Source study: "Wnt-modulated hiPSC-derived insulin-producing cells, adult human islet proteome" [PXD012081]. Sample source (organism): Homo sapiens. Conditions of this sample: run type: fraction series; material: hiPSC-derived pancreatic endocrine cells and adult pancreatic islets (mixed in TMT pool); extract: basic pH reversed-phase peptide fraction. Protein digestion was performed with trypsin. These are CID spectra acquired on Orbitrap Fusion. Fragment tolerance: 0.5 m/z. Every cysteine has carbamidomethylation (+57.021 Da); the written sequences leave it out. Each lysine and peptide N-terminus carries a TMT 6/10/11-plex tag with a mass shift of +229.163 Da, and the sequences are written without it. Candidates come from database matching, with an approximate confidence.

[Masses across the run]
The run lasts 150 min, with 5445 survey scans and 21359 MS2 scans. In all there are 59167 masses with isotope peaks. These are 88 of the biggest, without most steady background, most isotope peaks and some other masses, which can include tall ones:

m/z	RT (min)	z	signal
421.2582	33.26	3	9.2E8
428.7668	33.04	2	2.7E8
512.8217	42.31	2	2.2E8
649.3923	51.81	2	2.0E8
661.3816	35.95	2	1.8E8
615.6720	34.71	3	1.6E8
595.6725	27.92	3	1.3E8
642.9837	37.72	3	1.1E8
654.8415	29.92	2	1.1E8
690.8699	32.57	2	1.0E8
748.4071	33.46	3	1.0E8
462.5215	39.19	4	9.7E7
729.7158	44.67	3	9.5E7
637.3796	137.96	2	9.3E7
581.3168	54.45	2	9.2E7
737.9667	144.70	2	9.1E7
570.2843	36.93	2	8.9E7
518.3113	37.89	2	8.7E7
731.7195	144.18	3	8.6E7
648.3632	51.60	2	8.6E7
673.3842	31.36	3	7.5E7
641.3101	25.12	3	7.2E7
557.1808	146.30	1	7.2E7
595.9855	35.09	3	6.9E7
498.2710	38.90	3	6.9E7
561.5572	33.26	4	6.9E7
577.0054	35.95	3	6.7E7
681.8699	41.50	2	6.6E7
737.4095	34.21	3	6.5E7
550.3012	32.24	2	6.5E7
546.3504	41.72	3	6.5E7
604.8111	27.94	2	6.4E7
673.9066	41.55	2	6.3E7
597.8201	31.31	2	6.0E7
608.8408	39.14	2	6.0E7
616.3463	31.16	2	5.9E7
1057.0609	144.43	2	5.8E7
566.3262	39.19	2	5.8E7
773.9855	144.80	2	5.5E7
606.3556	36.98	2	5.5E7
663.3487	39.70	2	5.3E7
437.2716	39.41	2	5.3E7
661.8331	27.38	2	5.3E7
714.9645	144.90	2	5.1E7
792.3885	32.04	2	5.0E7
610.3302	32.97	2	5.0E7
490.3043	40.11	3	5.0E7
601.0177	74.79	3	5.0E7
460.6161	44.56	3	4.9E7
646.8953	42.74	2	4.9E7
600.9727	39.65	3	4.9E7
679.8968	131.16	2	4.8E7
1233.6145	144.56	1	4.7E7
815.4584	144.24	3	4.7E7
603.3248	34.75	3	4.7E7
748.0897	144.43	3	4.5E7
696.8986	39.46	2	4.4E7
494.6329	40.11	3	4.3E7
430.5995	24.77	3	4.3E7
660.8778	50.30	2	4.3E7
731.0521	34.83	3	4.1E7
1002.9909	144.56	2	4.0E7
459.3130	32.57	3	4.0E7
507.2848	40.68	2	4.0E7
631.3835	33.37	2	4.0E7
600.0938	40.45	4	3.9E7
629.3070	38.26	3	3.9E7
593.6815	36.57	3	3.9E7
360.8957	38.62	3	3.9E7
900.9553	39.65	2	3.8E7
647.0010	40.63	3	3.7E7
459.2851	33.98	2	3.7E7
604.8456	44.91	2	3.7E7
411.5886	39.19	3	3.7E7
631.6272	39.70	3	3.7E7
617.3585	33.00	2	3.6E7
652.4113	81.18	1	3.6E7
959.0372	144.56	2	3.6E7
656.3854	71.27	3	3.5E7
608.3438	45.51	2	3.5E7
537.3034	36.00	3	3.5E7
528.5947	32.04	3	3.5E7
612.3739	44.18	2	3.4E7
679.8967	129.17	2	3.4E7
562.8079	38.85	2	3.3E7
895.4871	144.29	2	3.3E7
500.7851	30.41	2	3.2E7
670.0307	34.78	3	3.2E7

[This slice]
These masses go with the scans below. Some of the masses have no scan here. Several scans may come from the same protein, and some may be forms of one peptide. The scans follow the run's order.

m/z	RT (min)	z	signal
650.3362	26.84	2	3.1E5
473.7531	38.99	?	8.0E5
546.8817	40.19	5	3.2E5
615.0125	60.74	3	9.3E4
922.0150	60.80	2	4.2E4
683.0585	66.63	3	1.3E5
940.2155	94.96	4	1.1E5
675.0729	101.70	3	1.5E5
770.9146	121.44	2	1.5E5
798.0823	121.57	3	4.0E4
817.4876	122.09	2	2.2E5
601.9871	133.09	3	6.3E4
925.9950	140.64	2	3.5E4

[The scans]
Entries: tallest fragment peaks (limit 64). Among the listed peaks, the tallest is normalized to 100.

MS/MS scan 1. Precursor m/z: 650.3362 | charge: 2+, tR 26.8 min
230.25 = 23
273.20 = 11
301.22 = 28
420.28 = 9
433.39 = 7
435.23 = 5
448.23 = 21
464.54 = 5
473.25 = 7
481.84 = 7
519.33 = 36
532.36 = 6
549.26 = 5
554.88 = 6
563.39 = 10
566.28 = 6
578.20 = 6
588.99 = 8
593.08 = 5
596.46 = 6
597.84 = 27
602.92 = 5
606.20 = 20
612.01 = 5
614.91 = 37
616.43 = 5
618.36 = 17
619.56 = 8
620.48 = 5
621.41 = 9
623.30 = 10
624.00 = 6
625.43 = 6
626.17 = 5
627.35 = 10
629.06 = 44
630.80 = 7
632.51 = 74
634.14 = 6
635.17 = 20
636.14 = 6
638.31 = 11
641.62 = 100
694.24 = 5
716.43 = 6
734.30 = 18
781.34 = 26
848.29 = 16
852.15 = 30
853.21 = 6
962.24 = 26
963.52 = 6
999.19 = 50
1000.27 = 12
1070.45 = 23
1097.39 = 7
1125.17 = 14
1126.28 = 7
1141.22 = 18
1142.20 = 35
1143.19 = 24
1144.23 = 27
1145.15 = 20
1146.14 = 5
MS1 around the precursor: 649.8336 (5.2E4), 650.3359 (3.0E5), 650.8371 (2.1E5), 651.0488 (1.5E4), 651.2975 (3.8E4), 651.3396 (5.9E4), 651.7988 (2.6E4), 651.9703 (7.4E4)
Matches: {"AFASQNNYR": "high"}
Protein: Sodium-independent sulfate anion transporter (SLC26A11, Q86WA9)
Interpreted peaks:
230.25 = 23 "n/a"
273.20 = 11 "a1"
301.22 = 28 "b1"
420.28 = 9 "a2"
433.39 = 7 "n/a"
435.23 = 5 "n/a"
448.23 = 21 "b2"
464.54 = 5 "n/a"
473.25 = 7 "n/a"
481.84 = 7 "n/a"
519.33 = 36 "b3"
532.36 = 6 "n/a"
549.26 = 5 "n/a"
554.88 = 6 "n/a"
563.39 = 10 "n/a"
566.28 = 6 "y4"
578.20 = 6 "a4"
588.99 = 8 "n/a"
593.08 = 5 "n/a"
596.46 = 6 "n/a"
597.84 = 27 "n/a"
602.92 = 5 "n/a"
606.20 = 20 "b4"
612.01 = 5 "n/a"
614.91 = 37 "n/a"
616.43 = 5 "n/a"
618.36 = 17 "n/a"
619.56 = 8 "n/a"
620.48 = 5 "n/a"
621.41 = 9 "n/a"
623.30 = 10 "n/a"
624.00 = 6 "n/a"
625.43 = 6 "n/a"
626.17 = 5 "n/a"
627.35 = 10 "n/a"
629.06 = 44 "n/a"
630.80 = 7 "n/a"
632.51 = 74 "n/a"
634.14 = 6 "n/a"
635.17 = 20 "n/a"
636.14 = 6 "n/a"
638.31 = 11 "n/a"
641.62 = 100 "p-H2O++"
694.24 = 5 "y5"
716.43 = 6 "b5-H2O"
734.30 = 18 "b5"
781.34 = 26 "y6"
848.29 = 16 "b6"
852.15 = 30 "y7"
853.21 = 6 "y7 M+1"
962.24 = 26 "b7"
963.52 = 6 "n/a"
999.19 = 50 "y8"
1000.27 = 12 "y8 M+1"
1070.45 = 23 "n/a"
1097.39 = 7 "a8"
1125.17 = 14 "b8"
1126.28 = 7 "b8 M+1"
1141.22 = 18 "n/a"
1142.20 = 35 "n/a"
1143.19 = 24 "n/a"
1144.23 = 27 "n/a"
1145.15 = 20 "n/a"
1146.14 = 5 "n/a"

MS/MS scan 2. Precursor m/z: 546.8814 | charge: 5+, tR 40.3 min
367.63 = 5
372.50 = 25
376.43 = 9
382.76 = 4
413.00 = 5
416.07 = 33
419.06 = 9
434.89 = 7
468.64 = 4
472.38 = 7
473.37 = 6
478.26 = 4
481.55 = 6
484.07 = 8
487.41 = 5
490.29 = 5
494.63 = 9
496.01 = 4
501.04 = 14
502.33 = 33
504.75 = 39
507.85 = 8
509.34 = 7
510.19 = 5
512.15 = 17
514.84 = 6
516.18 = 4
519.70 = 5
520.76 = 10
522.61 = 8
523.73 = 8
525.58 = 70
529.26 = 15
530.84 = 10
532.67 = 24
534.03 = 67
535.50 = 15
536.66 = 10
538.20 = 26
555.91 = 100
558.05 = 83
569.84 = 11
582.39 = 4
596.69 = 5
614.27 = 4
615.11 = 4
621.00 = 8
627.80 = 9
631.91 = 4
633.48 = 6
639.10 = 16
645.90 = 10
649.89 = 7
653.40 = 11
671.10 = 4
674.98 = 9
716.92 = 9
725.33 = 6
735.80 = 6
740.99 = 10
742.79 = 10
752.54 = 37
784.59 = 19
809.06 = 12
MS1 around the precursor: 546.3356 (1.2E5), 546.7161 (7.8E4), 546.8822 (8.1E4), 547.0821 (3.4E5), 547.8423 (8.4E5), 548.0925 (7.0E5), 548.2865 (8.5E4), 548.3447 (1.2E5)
Matches: {"HSPTSEPTPPGDALPPVSSPHTHR": "fairly high"}
Protein: Epidermal growth factor receptor kinase substrate 8-like protein 2 (EPS8L2, Q9H6S3)
Interpreted peaks:
367.63 = 5 "n/a"
372.50 = 25 "n/a"
376.43 = 9 "n/a"
382.76 = 4 "n/a"
413.00 = 5 "n/a"
416.07 = 33 "n/a"
419.06 = 9 "n/a"
434.89 = 7 "n/a"
468.64 = 4 "n/a"
472.38 = 7 "n/a"
473.37 = 6 "n/a"
478.26 = 4 "n/a"
481.55 = 6 "n/a"
484.07 = 8 "n/a"
487.41 = 5 "n/a"
490.29 = 5 "n/a"
494.63 = 9 "n/a"
496.01 = 4 "n/a"
501.04 = 14 "n/a"
502.33 = 33 "n/a"
504.75 = 39 "n/a"
507.85 = 8 "n/a"
509.34 = 7 "n/a"
510.19 = 5 "n/a"
512.15 = 17 "n/a"
514.84 = 6 "n/a"
516.18 = 4 "n/a"
519.70 = 5 "n/a"
520.76 = 10 "n/a"
522.61 = 8 "n/a"
523.73 = 8 "n/a"
525.58 = 70 "n/a"
529.26 = 15 "n/a"
530.84 = 10 "n/a"
532.67 = 24 "n/a"
534.03 = 67 "b8++"
535.50 = 15 "n/a"
536.66 = 10 "n/a"
538.20 = 26 "n/a"
555.91 = 100 "y16+++"
558.05 = 83 "y10++"
569.84 = 11 "n/a"
582.39 = 4 "n/a"
596.69 = 5 "n/a"
614.27 = 4 "n/a"
615.11 = 4 "n/a"
621.00 = 8 "n/a"
627.80 = 9 "n/a"
631.91 = 4 "n/a"
633.48 = 6 "n/a"
639.10 = 16 "n/a"
645.90 = 10 "n/a"
649.89 = 7 "y12++"
653.40 = 11 "n/a"
671.10 = 4 "n/a"
674.98 = 9 "n/a"
716.92 = 9 "b12++"
725.33 = 6 "n/a"
735.80 = 6 "n/a"
740.99 = 10 "n/a"
742.79 = 10 "n/a"
752.54 = 37 "b13++"
784.59 = 19 "y15++"
809.06 = 12 "b14++"

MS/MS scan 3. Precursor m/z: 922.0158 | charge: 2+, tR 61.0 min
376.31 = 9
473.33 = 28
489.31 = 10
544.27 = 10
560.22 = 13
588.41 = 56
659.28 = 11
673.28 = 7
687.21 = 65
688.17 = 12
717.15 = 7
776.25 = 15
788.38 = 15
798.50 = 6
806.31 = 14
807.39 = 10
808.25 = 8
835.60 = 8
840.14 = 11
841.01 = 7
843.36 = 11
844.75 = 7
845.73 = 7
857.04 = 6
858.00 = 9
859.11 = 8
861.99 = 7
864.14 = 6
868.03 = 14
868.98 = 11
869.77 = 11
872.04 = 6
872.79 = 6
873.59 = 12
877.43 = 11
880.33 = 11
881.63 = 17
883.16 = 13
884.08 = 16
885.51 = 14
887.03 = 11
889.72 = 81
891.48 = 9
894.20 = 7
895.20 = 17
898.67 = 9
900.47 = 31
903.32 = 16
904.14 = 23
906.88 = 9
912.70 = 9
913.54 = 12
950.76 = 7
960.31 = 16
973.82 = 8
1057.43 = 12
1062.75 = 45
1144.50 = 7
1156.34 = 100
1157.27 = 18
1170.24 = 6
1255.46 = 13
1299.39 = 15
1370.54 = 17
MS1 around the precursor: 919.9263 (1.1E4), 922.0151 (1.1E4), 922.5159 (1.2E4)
Matches: {"DSGVVPVGTEEAPK": "high"}
Protein: Complex I assembly factor TMEM126B, mitochondrial (TMEM126B, Q8IUX1)
Interpreted peaks:
376.31 = 9 "y1"
473.33 = 28 "y2"
489.31 = 10 "b3"
544.27 = 10 "y3"
560.22 = 13 "a4"
588.41 = 56 "b4"
659.28 = 11 "a5"
673.28 = 7 "y4"
687.21 = 65 "b5"
688.17 = 12 "b5 M+1"
717.15 = 7 "n/a"
776.25 = 15 "n/a"
788.38 = 15 "n/a"
798.50 = 6 "n/a"
806.31 = 14 "n/a"
807.39 = 10 "n/a"
808.25 = 8 "n/a"
835.60 = 8 "n/a"
840.14 = 11 "n/a"
841.01 = 7 "n/a"
843.36 = 11 "n/a"
844.75 = 7 "n/a"
845.73 = 7 "n/a"
857.04 = 6 "n/a"
858.00 = 9 "n/a"
859.11 = 8 "n/a"
861.99 = 7 "n/a"
864.14 = 6 "n/a"
868.03 = 14 "n/a"
868.98 = 11 "n/a"
869.77 = 11 "n/a"
872.04 = 6 "n/a"
872.79 = 6 "n/a"
873.59 = 12 "n/a"
877.43 = 11 "n/a"
880.33 = 11 "n/a"
881.63 = 17 "n/a"
883.16 = 13 "b7"
884.08 = 16 "n/a"
885.51 = 14 "n/a"
887.03 = 11 "n/a"
889.72 = 81 "n/a"
891.48 = 9 "n/a"
894.20 = 7 "n/a"
895.20 = 17 "n/a"
898.67 = 9 "n/a"
900.47 = 31 "n/a"
903.32 = 16 "y6"
904.14 = 23 "n/a"
906.88 = 9 "n/a"
912.70 = 9 "p-H2O++"
913.54 = 12 "n/a"
950.76 = 7 "n/a"
960.31 = 16 "y7"
973.82 = 8 "n/a"
1057.43 = 12 "n/a"
1062.75 = 45 "n/a"
1144.50 = 7 "n/a"
1156.34 = 100 "y9"
1157.27 = 18 "y9 M+1"
1170.24 = 6 "b10"
1255.46 = 13 "y10"
1299.39 = 15 "b11"
1370.54 = 17 "b12"

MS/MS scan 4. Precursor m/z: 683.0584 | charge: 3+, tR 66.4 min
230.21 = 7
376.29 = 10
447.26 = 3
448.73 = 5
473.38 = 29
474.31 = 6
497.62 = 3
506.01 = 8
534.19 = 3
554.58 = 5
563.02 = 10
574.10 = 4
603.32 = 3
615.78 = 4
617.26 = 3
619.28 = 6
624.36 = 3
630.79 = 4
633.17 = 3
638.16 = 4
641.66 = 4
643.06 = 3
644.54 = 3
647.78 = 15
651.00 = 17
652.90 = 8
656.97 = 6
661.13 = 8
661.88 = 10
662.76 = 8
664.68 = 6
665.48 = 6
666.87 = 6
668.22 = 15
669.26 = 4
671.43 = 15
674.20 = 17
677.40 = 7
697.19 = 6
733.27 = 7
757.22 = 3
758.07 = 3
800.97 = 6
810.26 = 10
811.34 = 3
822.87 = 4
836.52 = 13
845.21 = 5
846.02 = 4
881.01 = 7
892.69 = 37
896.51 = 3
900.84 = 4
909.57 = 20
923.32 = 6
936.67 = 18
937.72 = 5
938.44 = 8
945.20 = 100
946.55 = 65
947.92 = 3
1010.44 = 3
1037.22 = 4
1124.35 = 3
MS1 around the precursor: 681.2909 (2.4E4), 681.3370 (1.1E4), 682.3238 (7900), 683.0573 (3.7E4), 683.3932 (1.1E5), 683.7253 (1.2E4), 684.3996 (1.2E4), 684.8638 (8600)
Matches: {"GCSYLLNNYKK": "high"}
Protein: Dol-P-Man:Man(7)GlcNAc(2)-PP-Dol alpha-1,6-mannosyltransferase (ALG12, Q9BV10)
Interpreted peaks:
230.21 = 7 "n/a"
376.29 = 10 "y1"
447.26 = 3 "b2"
448.73 = 5 "n/a"
473.38 = 29 "n/a"
474.31 = 6 "n/a"
497.62 = 3 "n/a"
506.01 = 8 "y4++ or a3"
534.19 = 3 "b3"
554.58 = 5 "n/a"
563.02 = 10 "y5++"
574.10 = 4 "n/a"
603.32 = 3 "n/a"
615.78 = 4 "n/a"
617.26 = 3 "n/a"
619.28 = 6 "y6++"
624.36 = 3 "n/a"
630.79 = 4 "n/a"
633.17 = 3 "n/a"
638.16 = 4 "n/a"
641.66 = 4 "n/a"
643.06 = 3 "n/a"
644.54 = 3 "n/a"
647.78 = 15 "n/a"
651.00 = 17 "n/a"
652.90 = 8 "n/a"
656.97 = 6 "n/a"
661.13 = 8 "n/a"
661.88 = 10 "n/a"
662.76 = 8 "n/a"
664.68 = 6 "n/a"
665.48 = 6 "n/a"
666.87 = 6 "n/a"
668.22 = 15 "n/a"
669.26 = 4 "n/a"
671.43 = 15 "n/a"
674.20 = 17 "n/a"
677.40 = 7 "n/a"
697.19 = 6 "b4"
733.27 = 7 "n/a"
757.22 = 3 "n/a"
758.07 = 3 "n/a"
800.97 = 6 "y9++"
810.26 = 10 "b5"
811.34 = 3 "b5 M+1"
822.87 = 4 "n/a"
836.52 = 13 "b10++"
845.21 = 5 "n/a"
846.02 = 4 "n/a"
881.01 = 7 "y10++"
892.69 = 37 "n/a"
896.51 = 3 "y3"
900.84 = 4 "n/a"
909.57 = 20 "n/a"
923.32 = 6 "b6"
936.67 = 18 "n/a"
937.72 = 5 "n/a"
938.44 = 8 "n/a"
945.20 = 100 "n/a"
946.55 = 65 "n/a"
947.92 = 3 "n/a"
1010.44 = 3 "y4"
1037.22 = 4 "n/a"
1124.35 = 3 "n/a"

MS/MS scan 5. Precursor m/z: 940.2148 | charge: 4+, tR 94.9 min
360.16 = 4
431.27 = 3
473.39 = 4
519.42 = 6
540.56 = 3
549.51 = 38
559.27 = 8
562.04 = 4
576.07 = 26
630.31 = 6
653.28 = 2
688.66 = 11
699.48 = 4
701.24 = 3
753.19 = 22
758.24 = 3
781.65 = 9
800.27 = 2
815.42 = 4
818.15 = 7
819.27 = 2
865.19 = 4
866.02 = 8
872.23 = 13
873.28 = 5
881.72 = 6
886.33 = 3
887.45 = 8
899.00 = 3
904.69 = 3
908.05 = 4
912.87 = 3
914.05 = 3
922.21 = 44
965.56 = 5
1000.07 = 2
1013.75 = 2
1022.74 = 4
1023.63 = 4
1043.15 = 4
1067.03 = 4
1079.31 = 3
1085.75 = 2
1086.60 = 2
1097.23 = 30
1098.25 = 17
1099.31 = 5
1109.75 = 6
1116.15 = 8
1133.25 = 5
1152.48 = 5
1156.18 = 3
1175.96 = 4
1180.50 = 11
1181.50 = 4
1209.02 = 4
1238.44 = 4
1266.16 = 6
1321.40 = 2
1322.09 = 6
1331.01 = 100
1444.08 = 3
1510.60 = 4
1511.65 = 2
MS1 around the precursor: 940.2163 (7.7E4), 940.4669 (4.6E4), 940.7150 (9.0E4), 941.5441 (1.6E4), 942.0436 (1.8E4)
Matches: {"ESPRPLQLPGAEGPAISDGEEGGGEPGAGGGAAGAAGAGR as its M+1 isotope": "fairly high"}
Protein: La-related protein 1 (LARP1, Q6PKG0)
Interpreted peaks:
360.16 = 4 "y4"
431.27 = 3 "y5"
473.39 = 4 "n/a"
519.42 = 6 "n/a"
540.56 = 3 "n/a"
549.51 = 38 "y15++"
559.27 = 8 "y7"
562.04 = 4 "n/a"
576.07 = 26 "b8++"
630.31 = 6 "y8"
653.28 = 2 "n/a"
688.66 = 11 "b11++"
699.48 = 4 "n/a"
701.24 = 3 "y9"
753.19 = 22 "b12++"
758.24 = 3 "y10"
781.65 = 9 "b13++"
800.27 = 2 "n/a"
815.42 = 4 "y11"
818.15 = 7 "n/a"
819.27 = 2 "n/a"
865.19 = 4 "n/a"
866.02 = 8 "n/a"
872.23 = 13 "y12"
873.28 = 5 "y12 M+1"
881.72 = 6 "n/a"
886.33 = 3 "n/a"
887.45 = 8 "n/a"
899.00 = 3 "n/a"
904.69 = 3 "n/a"
908.05 = 4 "n/a"
912.87 = 3 "n/a"
914.05 = 3 "n/a"
922.21 = 44 "b16++"
965.56 = 5 "n/a"
1000.07 = 2 "n/a"
1013.75 = 2 "n/a"
1022.74 = 4 "n/a"
1023.63 = 4 "n/a"
1043.15 = 4 "n/a"
1067.03 = 4 "n/a"
1079.31 = 3 "n/a"
1085.75 = 2 "n/a"
1086.60 = 2 "n/a"
1097.23 = 30 "y15"
1098.25 = 17 "y15 M+1"
1099.31 = 5 "n/a"
1109.75 = 6 "n/a"
1116.15 = 8 "b20++"
1133.25 = 5 "n/a"
1152.48 = 5 "n/a"
1156.18 = 3 "n/a"
1175.96 = 4 "n/a"
1180.50 = 11 "b21++"
1181.50 = 4 "n/a"
1209.02 = 4 "b22++"
1238.44 = 4 "n/a"
1266.16 = 6 "b24++"
1321.40 = 2 "n/a"
1322.09 = 6 "n/a"
1331.01 = 100 "b25++"
1444.08 = 3 "n/a"
1510.60 = 4 "n/a"
1511.65 = 2 "n/a"

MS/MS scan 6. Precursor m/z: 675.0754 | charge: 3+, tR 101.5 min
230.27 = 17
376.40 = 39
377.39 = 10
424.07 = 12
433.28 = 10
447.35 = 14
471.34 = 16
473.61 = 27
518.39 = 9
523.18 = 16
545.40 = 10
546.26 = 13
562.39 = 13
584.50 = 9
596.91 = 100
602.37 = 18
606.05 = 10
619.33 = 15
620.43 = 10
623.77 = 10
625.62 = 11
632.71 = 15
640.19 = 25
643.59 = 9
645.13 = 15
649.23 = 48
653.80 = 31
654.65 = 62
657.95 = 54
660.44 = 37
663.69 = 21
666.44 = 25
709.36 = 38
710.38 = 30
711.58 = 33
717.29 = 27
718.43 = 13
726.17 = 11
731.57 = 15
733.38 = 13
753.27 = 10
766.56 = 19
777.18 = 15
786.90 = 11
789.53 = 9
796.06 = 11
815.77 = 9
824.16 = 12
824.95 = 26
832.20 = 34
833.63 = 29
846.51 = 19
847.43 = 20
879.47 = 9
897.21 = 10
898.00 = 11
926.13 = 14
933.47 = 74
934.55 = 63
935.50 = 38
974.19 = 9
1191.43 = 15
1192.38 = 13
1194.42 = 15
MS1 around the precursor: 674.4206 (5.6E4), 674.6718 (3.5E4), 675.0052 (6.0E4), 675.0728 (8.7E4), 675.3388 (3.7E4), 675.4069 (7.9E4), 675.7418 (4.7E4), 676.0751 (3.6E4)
Matches: {"TAAEN(+0.98)DFVVLKK": "high"}
Protein: Keratin, type II cytoskeletal 4 (KRT4, P19013) (or a close relative), a common contaminant
Interpreted peaks:
230.27 = 17 "n/a"
376.40 = 39 "y1"
377.39 = 10 "y1 M+1"
424.07 = 12 "y3++"
433.28 = 10 "n/a"
447.35 = 14 "n/a"
471.34 = 16 "n/a"
473.61 = 27 "n/a"
518.39 = 9 "n/a"
523.18 = 16 "n/a"
545.40 = 10 "n/a"
546.26 = 13 "n/a"
562.39 = 13 "n/a"
584.50 = 9 "n/a"
596.91 = 100 "y6++"
602.37 = 18 "b4"
606.05 = 10 "n/a"
619.33 = 15 "n/a"
620.43 = 10 "n/a"
623.77 = 10 "n/a"
625.62 = 11 "n/a"
632.71 = 15 "n/a"
640.19 = 25 "n/a"
643.59 = 9 "n/a"
645.13 = 15 "n/a"
649.23 = 48 "n/a"
653.80 = 31 "y7++"
654.65 = 62 "n/a"
657.95 = 54 "n/a"
660.44 = 37 "n/a"
663.69 = 21 "n/a"
666.44 = 25 "n/a"
709.36 = 38 "n/a"
710.38 = 30 "n/a"
711.58 = 33 "y8++"
717.29 = 27 "b5"
718.43 = 13 "b5 M+1"
726.17 = 11 "n/a"
731.57 = 15 "n/a"
733.38 = 13 "y2"
753.27 = 10 "n/a"
766.56 = 19 "n/a"
777.18 = 15 "n/a"
786.90 = 11 "n/a"
789.53 = 9 "n/a"
796.06 = 11 "n/a"
815.77 = 9 "n/a"
824.16 = 12 "n/a"
824.95 = 26 "b11++"
832.20 = 34 "b6"
833.63 = 29 "n/a"
846.51 = 19 "y3"
847.43 = 20 "y11++"
879.47 = 9 "n/a"
897.21 = 10 "n/a"
898.00 = 11 "n/a"
926.13 = 14 "n/a"
933.47 = 74 "n/a"
934.55 = 63 "n/a"
935.50 = 38 "n/a"
974.19 = 9 "n/a"
1191.43 = 15 "n/a"
1192.38 = 13 "n/a"
1194.42 = 15 "n/a"

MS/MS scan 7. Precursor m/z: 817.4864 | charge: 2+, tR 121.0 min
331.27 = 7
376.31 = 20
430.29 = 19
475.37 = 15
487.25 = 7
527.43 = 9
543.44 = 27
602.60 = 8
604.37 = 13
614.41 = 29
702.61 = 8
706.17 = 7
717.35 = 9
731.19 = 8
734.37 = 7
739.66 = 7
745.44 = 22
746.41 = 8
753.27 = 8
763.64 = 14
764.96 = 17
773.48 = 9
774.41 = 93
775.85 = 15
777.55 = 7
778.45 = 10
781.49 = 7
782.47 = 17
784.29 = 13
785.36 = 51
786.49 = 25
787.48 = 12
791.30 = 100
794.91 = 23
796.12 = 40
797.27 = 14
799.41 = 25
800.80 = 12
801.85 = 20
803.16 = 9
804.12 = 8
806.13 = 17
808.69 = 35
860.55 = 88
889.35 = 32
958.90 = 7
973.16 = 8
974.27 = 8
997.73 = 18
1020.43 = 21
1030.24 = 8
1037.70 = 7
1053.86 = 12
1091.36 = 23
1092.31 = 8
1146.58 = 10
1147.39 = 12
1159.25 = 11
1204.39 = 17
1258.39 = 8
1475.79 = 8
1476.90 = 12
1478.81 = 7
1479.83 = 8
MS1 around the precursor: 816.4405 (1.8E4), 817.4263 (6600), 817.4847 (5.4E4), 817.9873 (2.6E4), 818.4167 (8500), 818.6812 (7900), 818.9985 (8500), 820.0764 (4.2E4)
Matches: {"TVIAMN(+0.98)GIEVK": "high"}
Protein: Breakpoint cluster region protein (BCR, P11274)
Interpreted peaks:
331.27 = 7 "b1"
376.31 = 20 "y1"
430.29 = 19 "b2"
475.37 = 15 "y2"
487.25 = 7 "n/a"
527.43 = 9 "n/a"
543.44 = 27 "b3"
602.60 = 8 "n/a"
604.37 = 13 "y3"
614.41 = 29 "b4"
702.61 = 8 "n/a"
706.17 = 7 "n/a"
717.35 = 9 "y4"
731.19 = 8 "n/a"
734.37 = 7 "n/a"
739.66 = 7 "n/a"
745.44 = 22 "b5"
746.41 = 8 "b5 M+1"
753.27 = 8 "n/a"
763.64 = 14 "n/a"
764.96 = 17 "n/a"
773.48 = 9 "n/a"
774.41 = 93 "y5"
775.85 = 15 "n/a"
777.55 = 7 "n/a"
778.45 = 10 "n/a"
781.49 = 7 "n/a"
782.47 = 17 "n/a"
784.29 = 13 "n/a"
785.36 = 51 "n/a"
786.49 = 25 "n/a"
787.48 = 12 "n/a"
791.30 = 100 "n/a"
794.91 = 23 "n/a"
796.12 = 40 "n/a"
797.27 = 14 "n/a"
799.41 = 25 "n/a"
800.80 = 12 "n/a"
801.85 = 20 "n/a"
803.16 = 9 "n/a"
804.12 = 8 "n/a"
806.13 = 17 "n/a"
808.69 = 35 "p-H2O++"
860.55 = 88 "b6"
889.35 = 32 "y6"
958.90 = 7 "n/a"
973.16 = 8 "n/a"
974.27 = 8 "n/a"
997.73 = 18 "n/a"
1020.43 = 21 "y7"
1030.24 = 8 "n/a"
1037.70 = 7 "n/a"
1053.86 = 12 "n/a"
1091.36 = 23 "y8"
1092.31 = 8 "y8 M+1"
1146.58 = 10 "n/a"
1147.39 = 12 "n/a"
1159.25 = 11 "n/a"
1204.39 = 17 "n/a"
1258.39 = 8 "n/a"
1475.79 = 8 "n/a"
1476.90 = 12 "n/a"
1478.81 = 7 "n/a"
1479.83 = 8 "n/a"

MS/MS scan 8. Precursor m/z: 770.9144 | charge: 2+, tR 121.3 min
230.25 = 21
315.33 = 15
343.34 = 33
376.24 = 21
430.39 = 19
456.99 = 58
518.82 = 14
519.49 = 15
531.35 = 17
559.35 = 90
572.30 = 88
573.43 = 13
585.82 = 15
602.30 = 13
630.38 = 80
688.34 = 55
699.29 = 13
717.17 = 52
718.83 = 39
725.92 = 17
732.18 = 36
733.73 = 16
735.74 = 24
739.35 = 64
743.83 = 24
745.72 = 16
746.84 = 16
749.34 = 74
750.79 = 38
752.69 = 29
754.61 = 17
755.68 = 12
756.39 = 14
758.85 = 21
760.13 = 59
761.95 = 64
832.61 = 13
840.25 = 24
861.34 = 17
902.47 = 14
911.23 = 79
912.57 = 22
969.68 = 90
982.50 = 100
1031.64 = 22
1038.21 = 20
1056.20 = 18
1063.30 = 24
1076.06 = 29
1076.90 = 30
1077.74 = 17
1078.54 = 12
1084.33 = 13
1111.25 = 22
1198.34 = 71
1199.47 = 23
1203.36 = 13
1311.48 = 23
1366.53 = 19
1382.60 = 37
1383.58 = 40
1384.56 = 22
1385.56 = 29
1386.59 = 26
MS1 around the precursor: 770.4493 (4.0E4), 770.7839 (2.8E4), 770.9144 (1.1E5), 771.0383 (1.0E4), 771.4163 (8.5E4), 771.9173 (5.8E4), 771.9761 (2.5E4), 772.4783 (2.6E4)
Matches: {"LSEAPLESFYR": "high"}
Protein: UDP-glucose:glycoprotein glucosyltransferase 2 (UGGT2, Q9NYU1)
Interpreted peaks:
230.25 = 21 "n/a"
315.33 = 15 "a1"
343.34 = 33 "b1"
376.24 = 21 "n/a"
430.39 = 19 "b2"
456.99 = 58 "n/a"
518.82 = 14 "n/a"
519.49 = 15 "n/a"
531.35 = 17 "a3"
559.35 = 90 "b3"
572.30 = 88 "y4"
573.43 = 13 "y4 M+1"
585.82 = 15 "n/a"
602.30 = 13 "a4"
630.38 = 80 "b4"
688.34 = 55 "n/a"
699.29 = 13 "n/a"
717.17 = 52 "n/a"
718.83 = 39 "n/a"
725.92 = 17 "n/a"
732.18 = 36 "n/a"
733.73 = 16 "n/a"
735.74 = 24 "n/a"
739.35 = 64 "n/a"
743.83 = 24 "n/a"
745.72 = 16 "n/a"
746.84 = 16 "n/a"
749.34 = 74 "n/a"
750.79 = 38 "n/a"
752.69 = 29 "n/a"
754.61 = 17 "n/a"
755.68 = 12 "n/a"
756.39 = 14 "n/a"
758.85 = 21 "n/a"
760.13 = 59 "n/a"
761.95 = 64 "p-H2O++"
832.61 = 13 "n/a"
840.25 = 24 "n/a"
861.34 = 17 "n/a"
902.47 = 14 "n/a"
911.23 = 79 "n/a"
912.57 = 22 "n/a"
969.68 = 90 "b7"
982.50 = 100 "y8"
1031.64 = 22 "n/a"
1038.21 = 20 "n/a"
1056.20 = 18 "n/a"
1063.30 = 24 "n/a"
1076.06 = 29 "n/a"
1076.90 = 30 "n/a"
1077.74 = 17 "n/a"
1078.54 = 12 "n/a"
1084.33 = 13 "n/a"
1111.25 = 22 "n/a"
1198.34 = 71 "n/a"
1199.47 = 23 "n/a"
1203.36 = 13 "n/a"
1311.48 = 23 "n/a"
1366.53 = 19 "n/a"
1382.60 = 37 "n/a"
1383.58 = 40 "n/a"
1384.56 = 22 "n/a"
1385.56 = 29 "n/a"
1386.59 = 26 "n/a"

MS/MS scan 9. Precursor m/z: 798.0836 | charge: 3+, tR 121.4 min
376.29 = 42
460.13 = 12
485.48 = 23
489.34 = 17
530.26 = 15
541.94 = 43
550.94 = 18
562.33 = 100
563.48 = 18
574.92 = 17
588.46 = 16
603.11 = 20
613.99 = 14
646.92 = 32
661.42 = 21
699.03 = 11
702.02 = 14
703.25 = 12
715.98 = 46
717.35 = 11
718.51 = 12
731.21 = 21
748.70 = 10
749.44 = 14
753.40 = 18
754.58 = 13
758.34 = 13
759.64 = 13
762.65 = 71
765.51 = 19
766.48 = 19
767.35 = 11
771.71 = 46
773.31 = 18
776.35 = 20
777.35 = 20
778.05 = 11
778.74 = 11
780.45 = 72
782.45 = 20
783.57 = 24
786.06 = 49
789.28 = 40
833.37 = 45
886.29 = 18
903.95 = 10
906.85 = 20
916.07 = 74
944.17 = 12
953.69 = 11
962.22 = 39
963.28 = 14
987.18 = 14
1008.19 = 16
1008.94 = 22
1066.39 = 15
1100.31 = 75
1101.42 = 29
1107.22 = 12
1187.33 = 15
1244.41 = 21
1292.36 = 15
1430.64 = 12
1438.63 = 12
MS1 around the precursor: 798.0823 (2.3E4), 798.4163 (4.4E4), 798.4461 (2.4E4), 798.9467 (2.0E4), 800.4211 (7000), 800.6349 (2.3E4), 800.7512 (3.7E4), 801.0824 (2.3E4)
Matches: {"VSNNNQTISGWEN(+0.98)GVWK": "high"}
Protein: Peptide-N(4)-(N-acetyl-beta-glucosaminyl)asparagine amidase (NGLY1, Q96IV0)
Interpreted peaks:
376.29 = 42 "y1"
460.13 = 12 "n/a"
485.48 = 23 "n/a"
489.34 = 17 "n/a"
530.26 = 15 "b3"
541.94 = 43 "b8-H2O++"
550.94 = 18 "b8++"
562.33 = 100 "y2"
563.48 = 18 "y2 M+1"
574.92 = 17 "y7++"
588.46 = 16 "n/a"
603.11 = 20 "y8++"
613.99 = 14 "n/a"
646.92 = 32 "y9++"
661.42 = 21 "y3"
699.03 = 11 "n/a"
702.02 = 14 "n/a"
703.25 = 12 "n/a"
715.98 = 46 "b11++"
717.35 = 11 "n/a"
718.51 = 12 "y4"
731.21 = 21 "n/a"
748.70 = 10 "n/a"
749.44 = 14 "n/a"
753.40 = 18 "n/a"
754.58 = 13 "n/a"
758.34 = 13 "b5"
759.64 = 13 "n/a"
762.65 = 71 "n/a"
765.51 = 19 "n/a"
766.48 = 19 "n/a"
767.35 = 11 "n/a"
771.71 = 46 "n/a"
773.31 = 18 "n/a"
776.35 = 20 "n/a"
777.35 = 20 "n/a"
778.05 = 11 "n/a"
778.74 = 11 "n/a"
780.45 = 72 "b12++"
782.45 = 20 "n/a"
783.57 = 24 "n/a"
786.06 = 49 "n/a"
789.28 = 40 "n/a"
833.37 = 45 "y5"
886.29 = 18 "b6"
903.95 = 10 "n/a"
906.85 = 20 "b15-H2O++"
916.07 = 74 "b15++"
944.17 = 12 "n/a"
953.69 = 11 "n/a"
962.22 = 39 "y6"
963.28 = 14 "y6 M+1"
987.18 = 14 "n/a"
1008.19 = 16 "n/a"
1008.94 = 22 "b16++"
1066.39 = 15 "n/a"
1100.31 = 75 "b8"
1101.42 = 29 "b8 M+1"
1107.22 = 12 "n/a"
1187.33 = 15 "n/a"
1244.41 = 21 "b10"
1292.36 = 15 "n/a"
1430.64 = 12 "b11"
1438.63 = 12 "n/a"

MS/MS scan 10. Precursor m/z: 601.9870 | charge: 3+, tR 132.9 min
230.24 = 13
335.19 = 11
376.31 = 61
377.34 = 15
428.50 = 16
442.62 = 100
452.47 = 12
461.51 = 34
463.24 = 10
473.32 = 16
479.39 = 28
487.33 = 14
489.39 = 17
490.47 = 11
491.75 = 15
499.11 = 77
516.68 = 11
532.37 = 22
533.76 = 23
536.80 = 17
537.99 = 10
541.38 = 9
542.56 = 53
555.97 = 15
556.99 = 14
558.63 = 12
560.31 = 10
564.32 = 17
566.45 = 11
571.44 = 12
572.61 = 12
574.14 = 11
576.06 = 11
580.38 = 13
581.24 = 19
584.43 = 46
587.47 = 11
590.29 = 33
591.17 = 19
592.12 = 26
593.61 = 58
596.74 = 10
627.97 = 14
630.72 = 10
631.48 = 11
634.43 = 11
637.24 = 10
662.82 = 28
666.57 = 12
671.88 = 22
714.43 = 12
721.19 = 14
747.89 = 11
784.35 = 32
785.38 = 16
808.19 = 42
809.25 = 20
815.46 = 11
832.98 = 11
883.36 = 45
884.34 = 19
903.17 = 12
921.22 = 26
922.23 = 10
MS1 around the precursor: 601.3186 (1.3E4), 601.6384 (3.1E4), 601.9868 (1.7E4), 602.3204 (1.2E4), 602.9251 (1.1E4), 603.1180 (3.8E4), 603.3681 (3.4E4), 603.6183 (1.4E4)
Matches: {"VLLDNVLSEEQCR": "high"}
Protein: Prolyl 3-hydroxylase 2 (P3H2, Q8IVL5)
Interpreted peaks:
230.24 = 13 "n/a"
335.19 = 11 "n/a"
376.31 = 61 "n/a"
377.34 = 15 "n/a"
428.50 = 16 "n/a"
442.62 = 100 "b6++"
452.47 = 12 "n/a"
461.51 = 34 "y7++"
463.24 = 10 "y3"
473.32 = 16 "n/a"
479.39 = 28 "n/a"
487.33 = 14 "n/a"
489.39 = 17 "n/a"
490.47 = 11 "n/a"
491.75 = 15 "n/a"
499.11 = 77 "b7++"
516.68 = 11 "n/a"
532.37 = 22 "n/a"
533.76 = 23 "n/a"
536.80 = 17 "n/a"
537.99 = 10 "n/a"
541.38 = 9 "n/a"
542.56 = 53 "b8++"
555.97 = 15 "n/a"
556.99 = 14 "n/a"
558.63 = 12 "n/a"
560.31 = 10 "n/a"
564.32 = 17 "n/a"
566.45 = 11 "n/a"
571.44 = 12 "n/a"
572.61 = 12 "n/a"
574.14 = 11 "y4-H2O"
576.06 = 11 "n/a"
580.38 = 13 "n/a"
581.24 = 19 "n/a"
584.43 = 46 "n/a"
587.47 = 11 "n/a"
590.29 = 33 "n/a"
591.17 = 19 "n/a"
592.12 = 26 "y4"
593.61 = 58 "n/a"
596.74 = 10 "n/a"
627.97 = 14 "n/a"
630.72 = 10 "n/a"
631.48 = 11 "n/a"
634.43 = 11 "n/a"
637.24 = 10 "n/a"
662.82 = 28 "n/a"
666.57 = 12 "n/a"
671.88 = 22 "n/a"
714.43 = 12 "n/a"
721.19 = 14 "y5"
747.89 = 11 "n/a"
784.35 = 32 "b5"
785.38 = 16 "b5 M+1"
808.19 = 42 "y6"
809.25 = 20 "y6 M+1"
815.46 = 11 "b12++"
832.98 = 11 "n/a"
883.36 = 45 "b6"
884.34 = 19 "b6 M+1"
903.17 = 12 "n/a"
921.22 = 26 "y7"
922.23 = 10 "y7 M+1"

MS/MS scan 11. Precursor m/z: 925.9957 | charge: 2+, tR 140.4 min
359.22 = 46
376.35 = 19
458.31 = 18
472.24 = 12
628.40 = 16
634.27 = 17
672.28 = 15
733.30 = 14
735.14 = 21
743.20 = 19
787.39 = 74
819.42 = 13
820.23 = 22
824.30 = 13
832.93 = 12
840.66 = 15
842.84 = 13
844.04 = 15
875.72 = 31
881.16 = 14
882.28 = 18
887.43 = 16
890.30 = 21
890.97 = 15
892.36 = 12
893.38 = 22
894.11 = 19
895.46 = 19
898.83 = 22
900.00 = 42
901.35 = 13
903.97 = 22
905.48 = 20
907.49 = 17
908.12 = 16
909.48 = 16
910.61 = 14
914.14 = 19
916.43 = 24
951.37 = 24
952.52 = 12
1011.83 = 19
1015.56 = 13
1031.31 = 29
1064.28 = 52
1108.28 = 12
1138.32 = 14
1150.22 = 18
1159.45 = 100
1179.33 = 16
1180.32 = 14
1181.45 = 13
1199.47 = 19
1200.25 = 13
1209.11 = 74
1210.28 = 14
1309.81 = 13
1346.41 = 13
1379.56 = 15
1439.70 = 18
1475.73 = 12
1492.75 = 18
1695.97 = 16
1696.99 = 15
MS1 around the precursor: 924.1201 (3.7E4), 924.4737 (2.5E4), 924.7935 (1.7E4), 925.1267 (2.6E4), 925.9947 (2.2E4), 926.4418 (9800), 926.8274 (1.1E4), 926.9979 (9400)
Matches: {"ELAEDIMSVEEK": "high"}
Protein: Tetratricopeptide repeat protein 19, mitochondrial (TTC19, Q6DKK2)
Interpreted peaks:
359.22 = 46 "b1"
376.35 = 19 "y1"
458.31 = 18 "n/a"
472.24 = 12 "b2"
628.40 = 16 "n/a"
634.27 = 17 "y3"
672.28 = 15 "b4"
733.30 = 14 "y4"
735.14 = 21 "n/a"
743.20 = 19 "n/a"
787.39 = 74 "b5"
819.42 = 13 "n/a"
820.23 = 22 "y5"
824.30 = 13 "n/a"
832.93 = 12 "n/a"
840.66 = 15 "n/a"
842.84 = 13 "n/a"
844.04 = 15 "n/a"
875.72 = 31 "n/a"
881.16 = 14 "n/a"
882.28 = 18 "b6-H2O"
887.43 = 16 "n/a"
890.30 = 21 "n/a"
890.97 = 15 "n/a"
892.36 = 12 "n/a"
893.38 = 22 "n/a"
894.11 = 19 "n/a"
895.46 = 19 "n/a"
898.83 = 22 "n/a"
900.00 = 42 "n/a"
901.35 = 13 "n/a"
903.97 = 22 "n/a"
905.48 = 20 "n/a"
907.49 = 17 "n/a"
908.12 = 16 "n/a"
909.48 = 16 "n/a"
910.61 = 14 "n/a"
914.14 = 19 "n/a"
916.43 = 24 "n/a"
951.37 = 24 "y6"
952.52 = 12 "y6 M+1"
1011.83 = 19 "n/a"
1015.56 = 13 "n/a"
1031.31 = 29 "b7"
1064.28 = 52 "y7"
1108.28 = 12 "n/a"
1138.32 = 14 "n/a"
1150.22 = 18 "n/a"
1159.45 = 100 "n/a"
1179.33 = 16 "y8"
1180.32 = 14 "y8 M+1"
1181.45 = 13 "n/a"
1199.47 = 19 "b9-H2O"
1200.25 = 13 "n/a"
1209.11 = 74 "n/a"
1210.28 = 14 "n/a"
1309.81 = 13 "n/a"
1346.41 = 13 "b10"
1379.56 = 15 "y10"
1439.70 = 18 "n/a"
1475.73 = 12 "b11 or y11-NH3"
1492.75 = 18 "y11"
1695.97 = 16 "n/a"
1696.99 = 15 "n/a"

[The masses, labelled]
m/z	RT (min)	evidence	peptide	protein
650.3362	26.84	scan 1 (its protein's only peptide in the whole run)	AFASQNNYR	SLC26A11 (rests on one peptide)
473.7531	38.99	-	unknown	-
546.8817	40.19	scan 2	HSPTSEPTPPGDALPPVSSPHTHR	EPS8L2
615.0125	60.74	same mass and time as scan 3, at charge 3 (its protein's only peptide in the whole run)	DSGVVPVGTEEAPK	TMEM126B (rests on one peptide)
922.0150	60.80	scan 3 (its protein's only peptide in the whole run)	DSGVVPVGTEEAPK	TMEM126B (rests on one peptide)
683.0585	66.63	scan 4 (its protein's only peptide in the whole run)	GCSYLLNNYKK	ALG12 (rests on one peptide)
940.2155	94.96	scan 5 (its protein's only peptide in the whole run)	ESPRPLQLPGAEGPAISDGEEGGGEPGAGGGAAGAAGAGR as its M+1 isotope	LARP1 (rests on one peptide)
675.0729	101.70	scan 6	TAAEN(+0.98)DFVVLKK	KRT4 (or a close relative), a contaminant
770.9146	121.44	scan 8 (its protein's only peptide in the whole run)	LSEAPLESFYR	UGGT2 (rests on one peptide)
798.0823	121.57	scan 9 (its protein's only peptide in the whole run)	VSNNNQTISGWEN(+0.98)GVWK	NGLY1 (rests on one peptide)
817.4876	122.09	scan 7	TVIAMN(+0.98)GIEVK	BCR
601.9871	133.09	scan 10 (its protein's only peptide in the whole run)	VLLDNVLSEEQCR	P3H2 (rests on one peptide)
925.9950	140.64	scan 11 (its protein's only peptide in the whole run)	ELAEDIMSVEEK	TTC19 (rests on one peptide)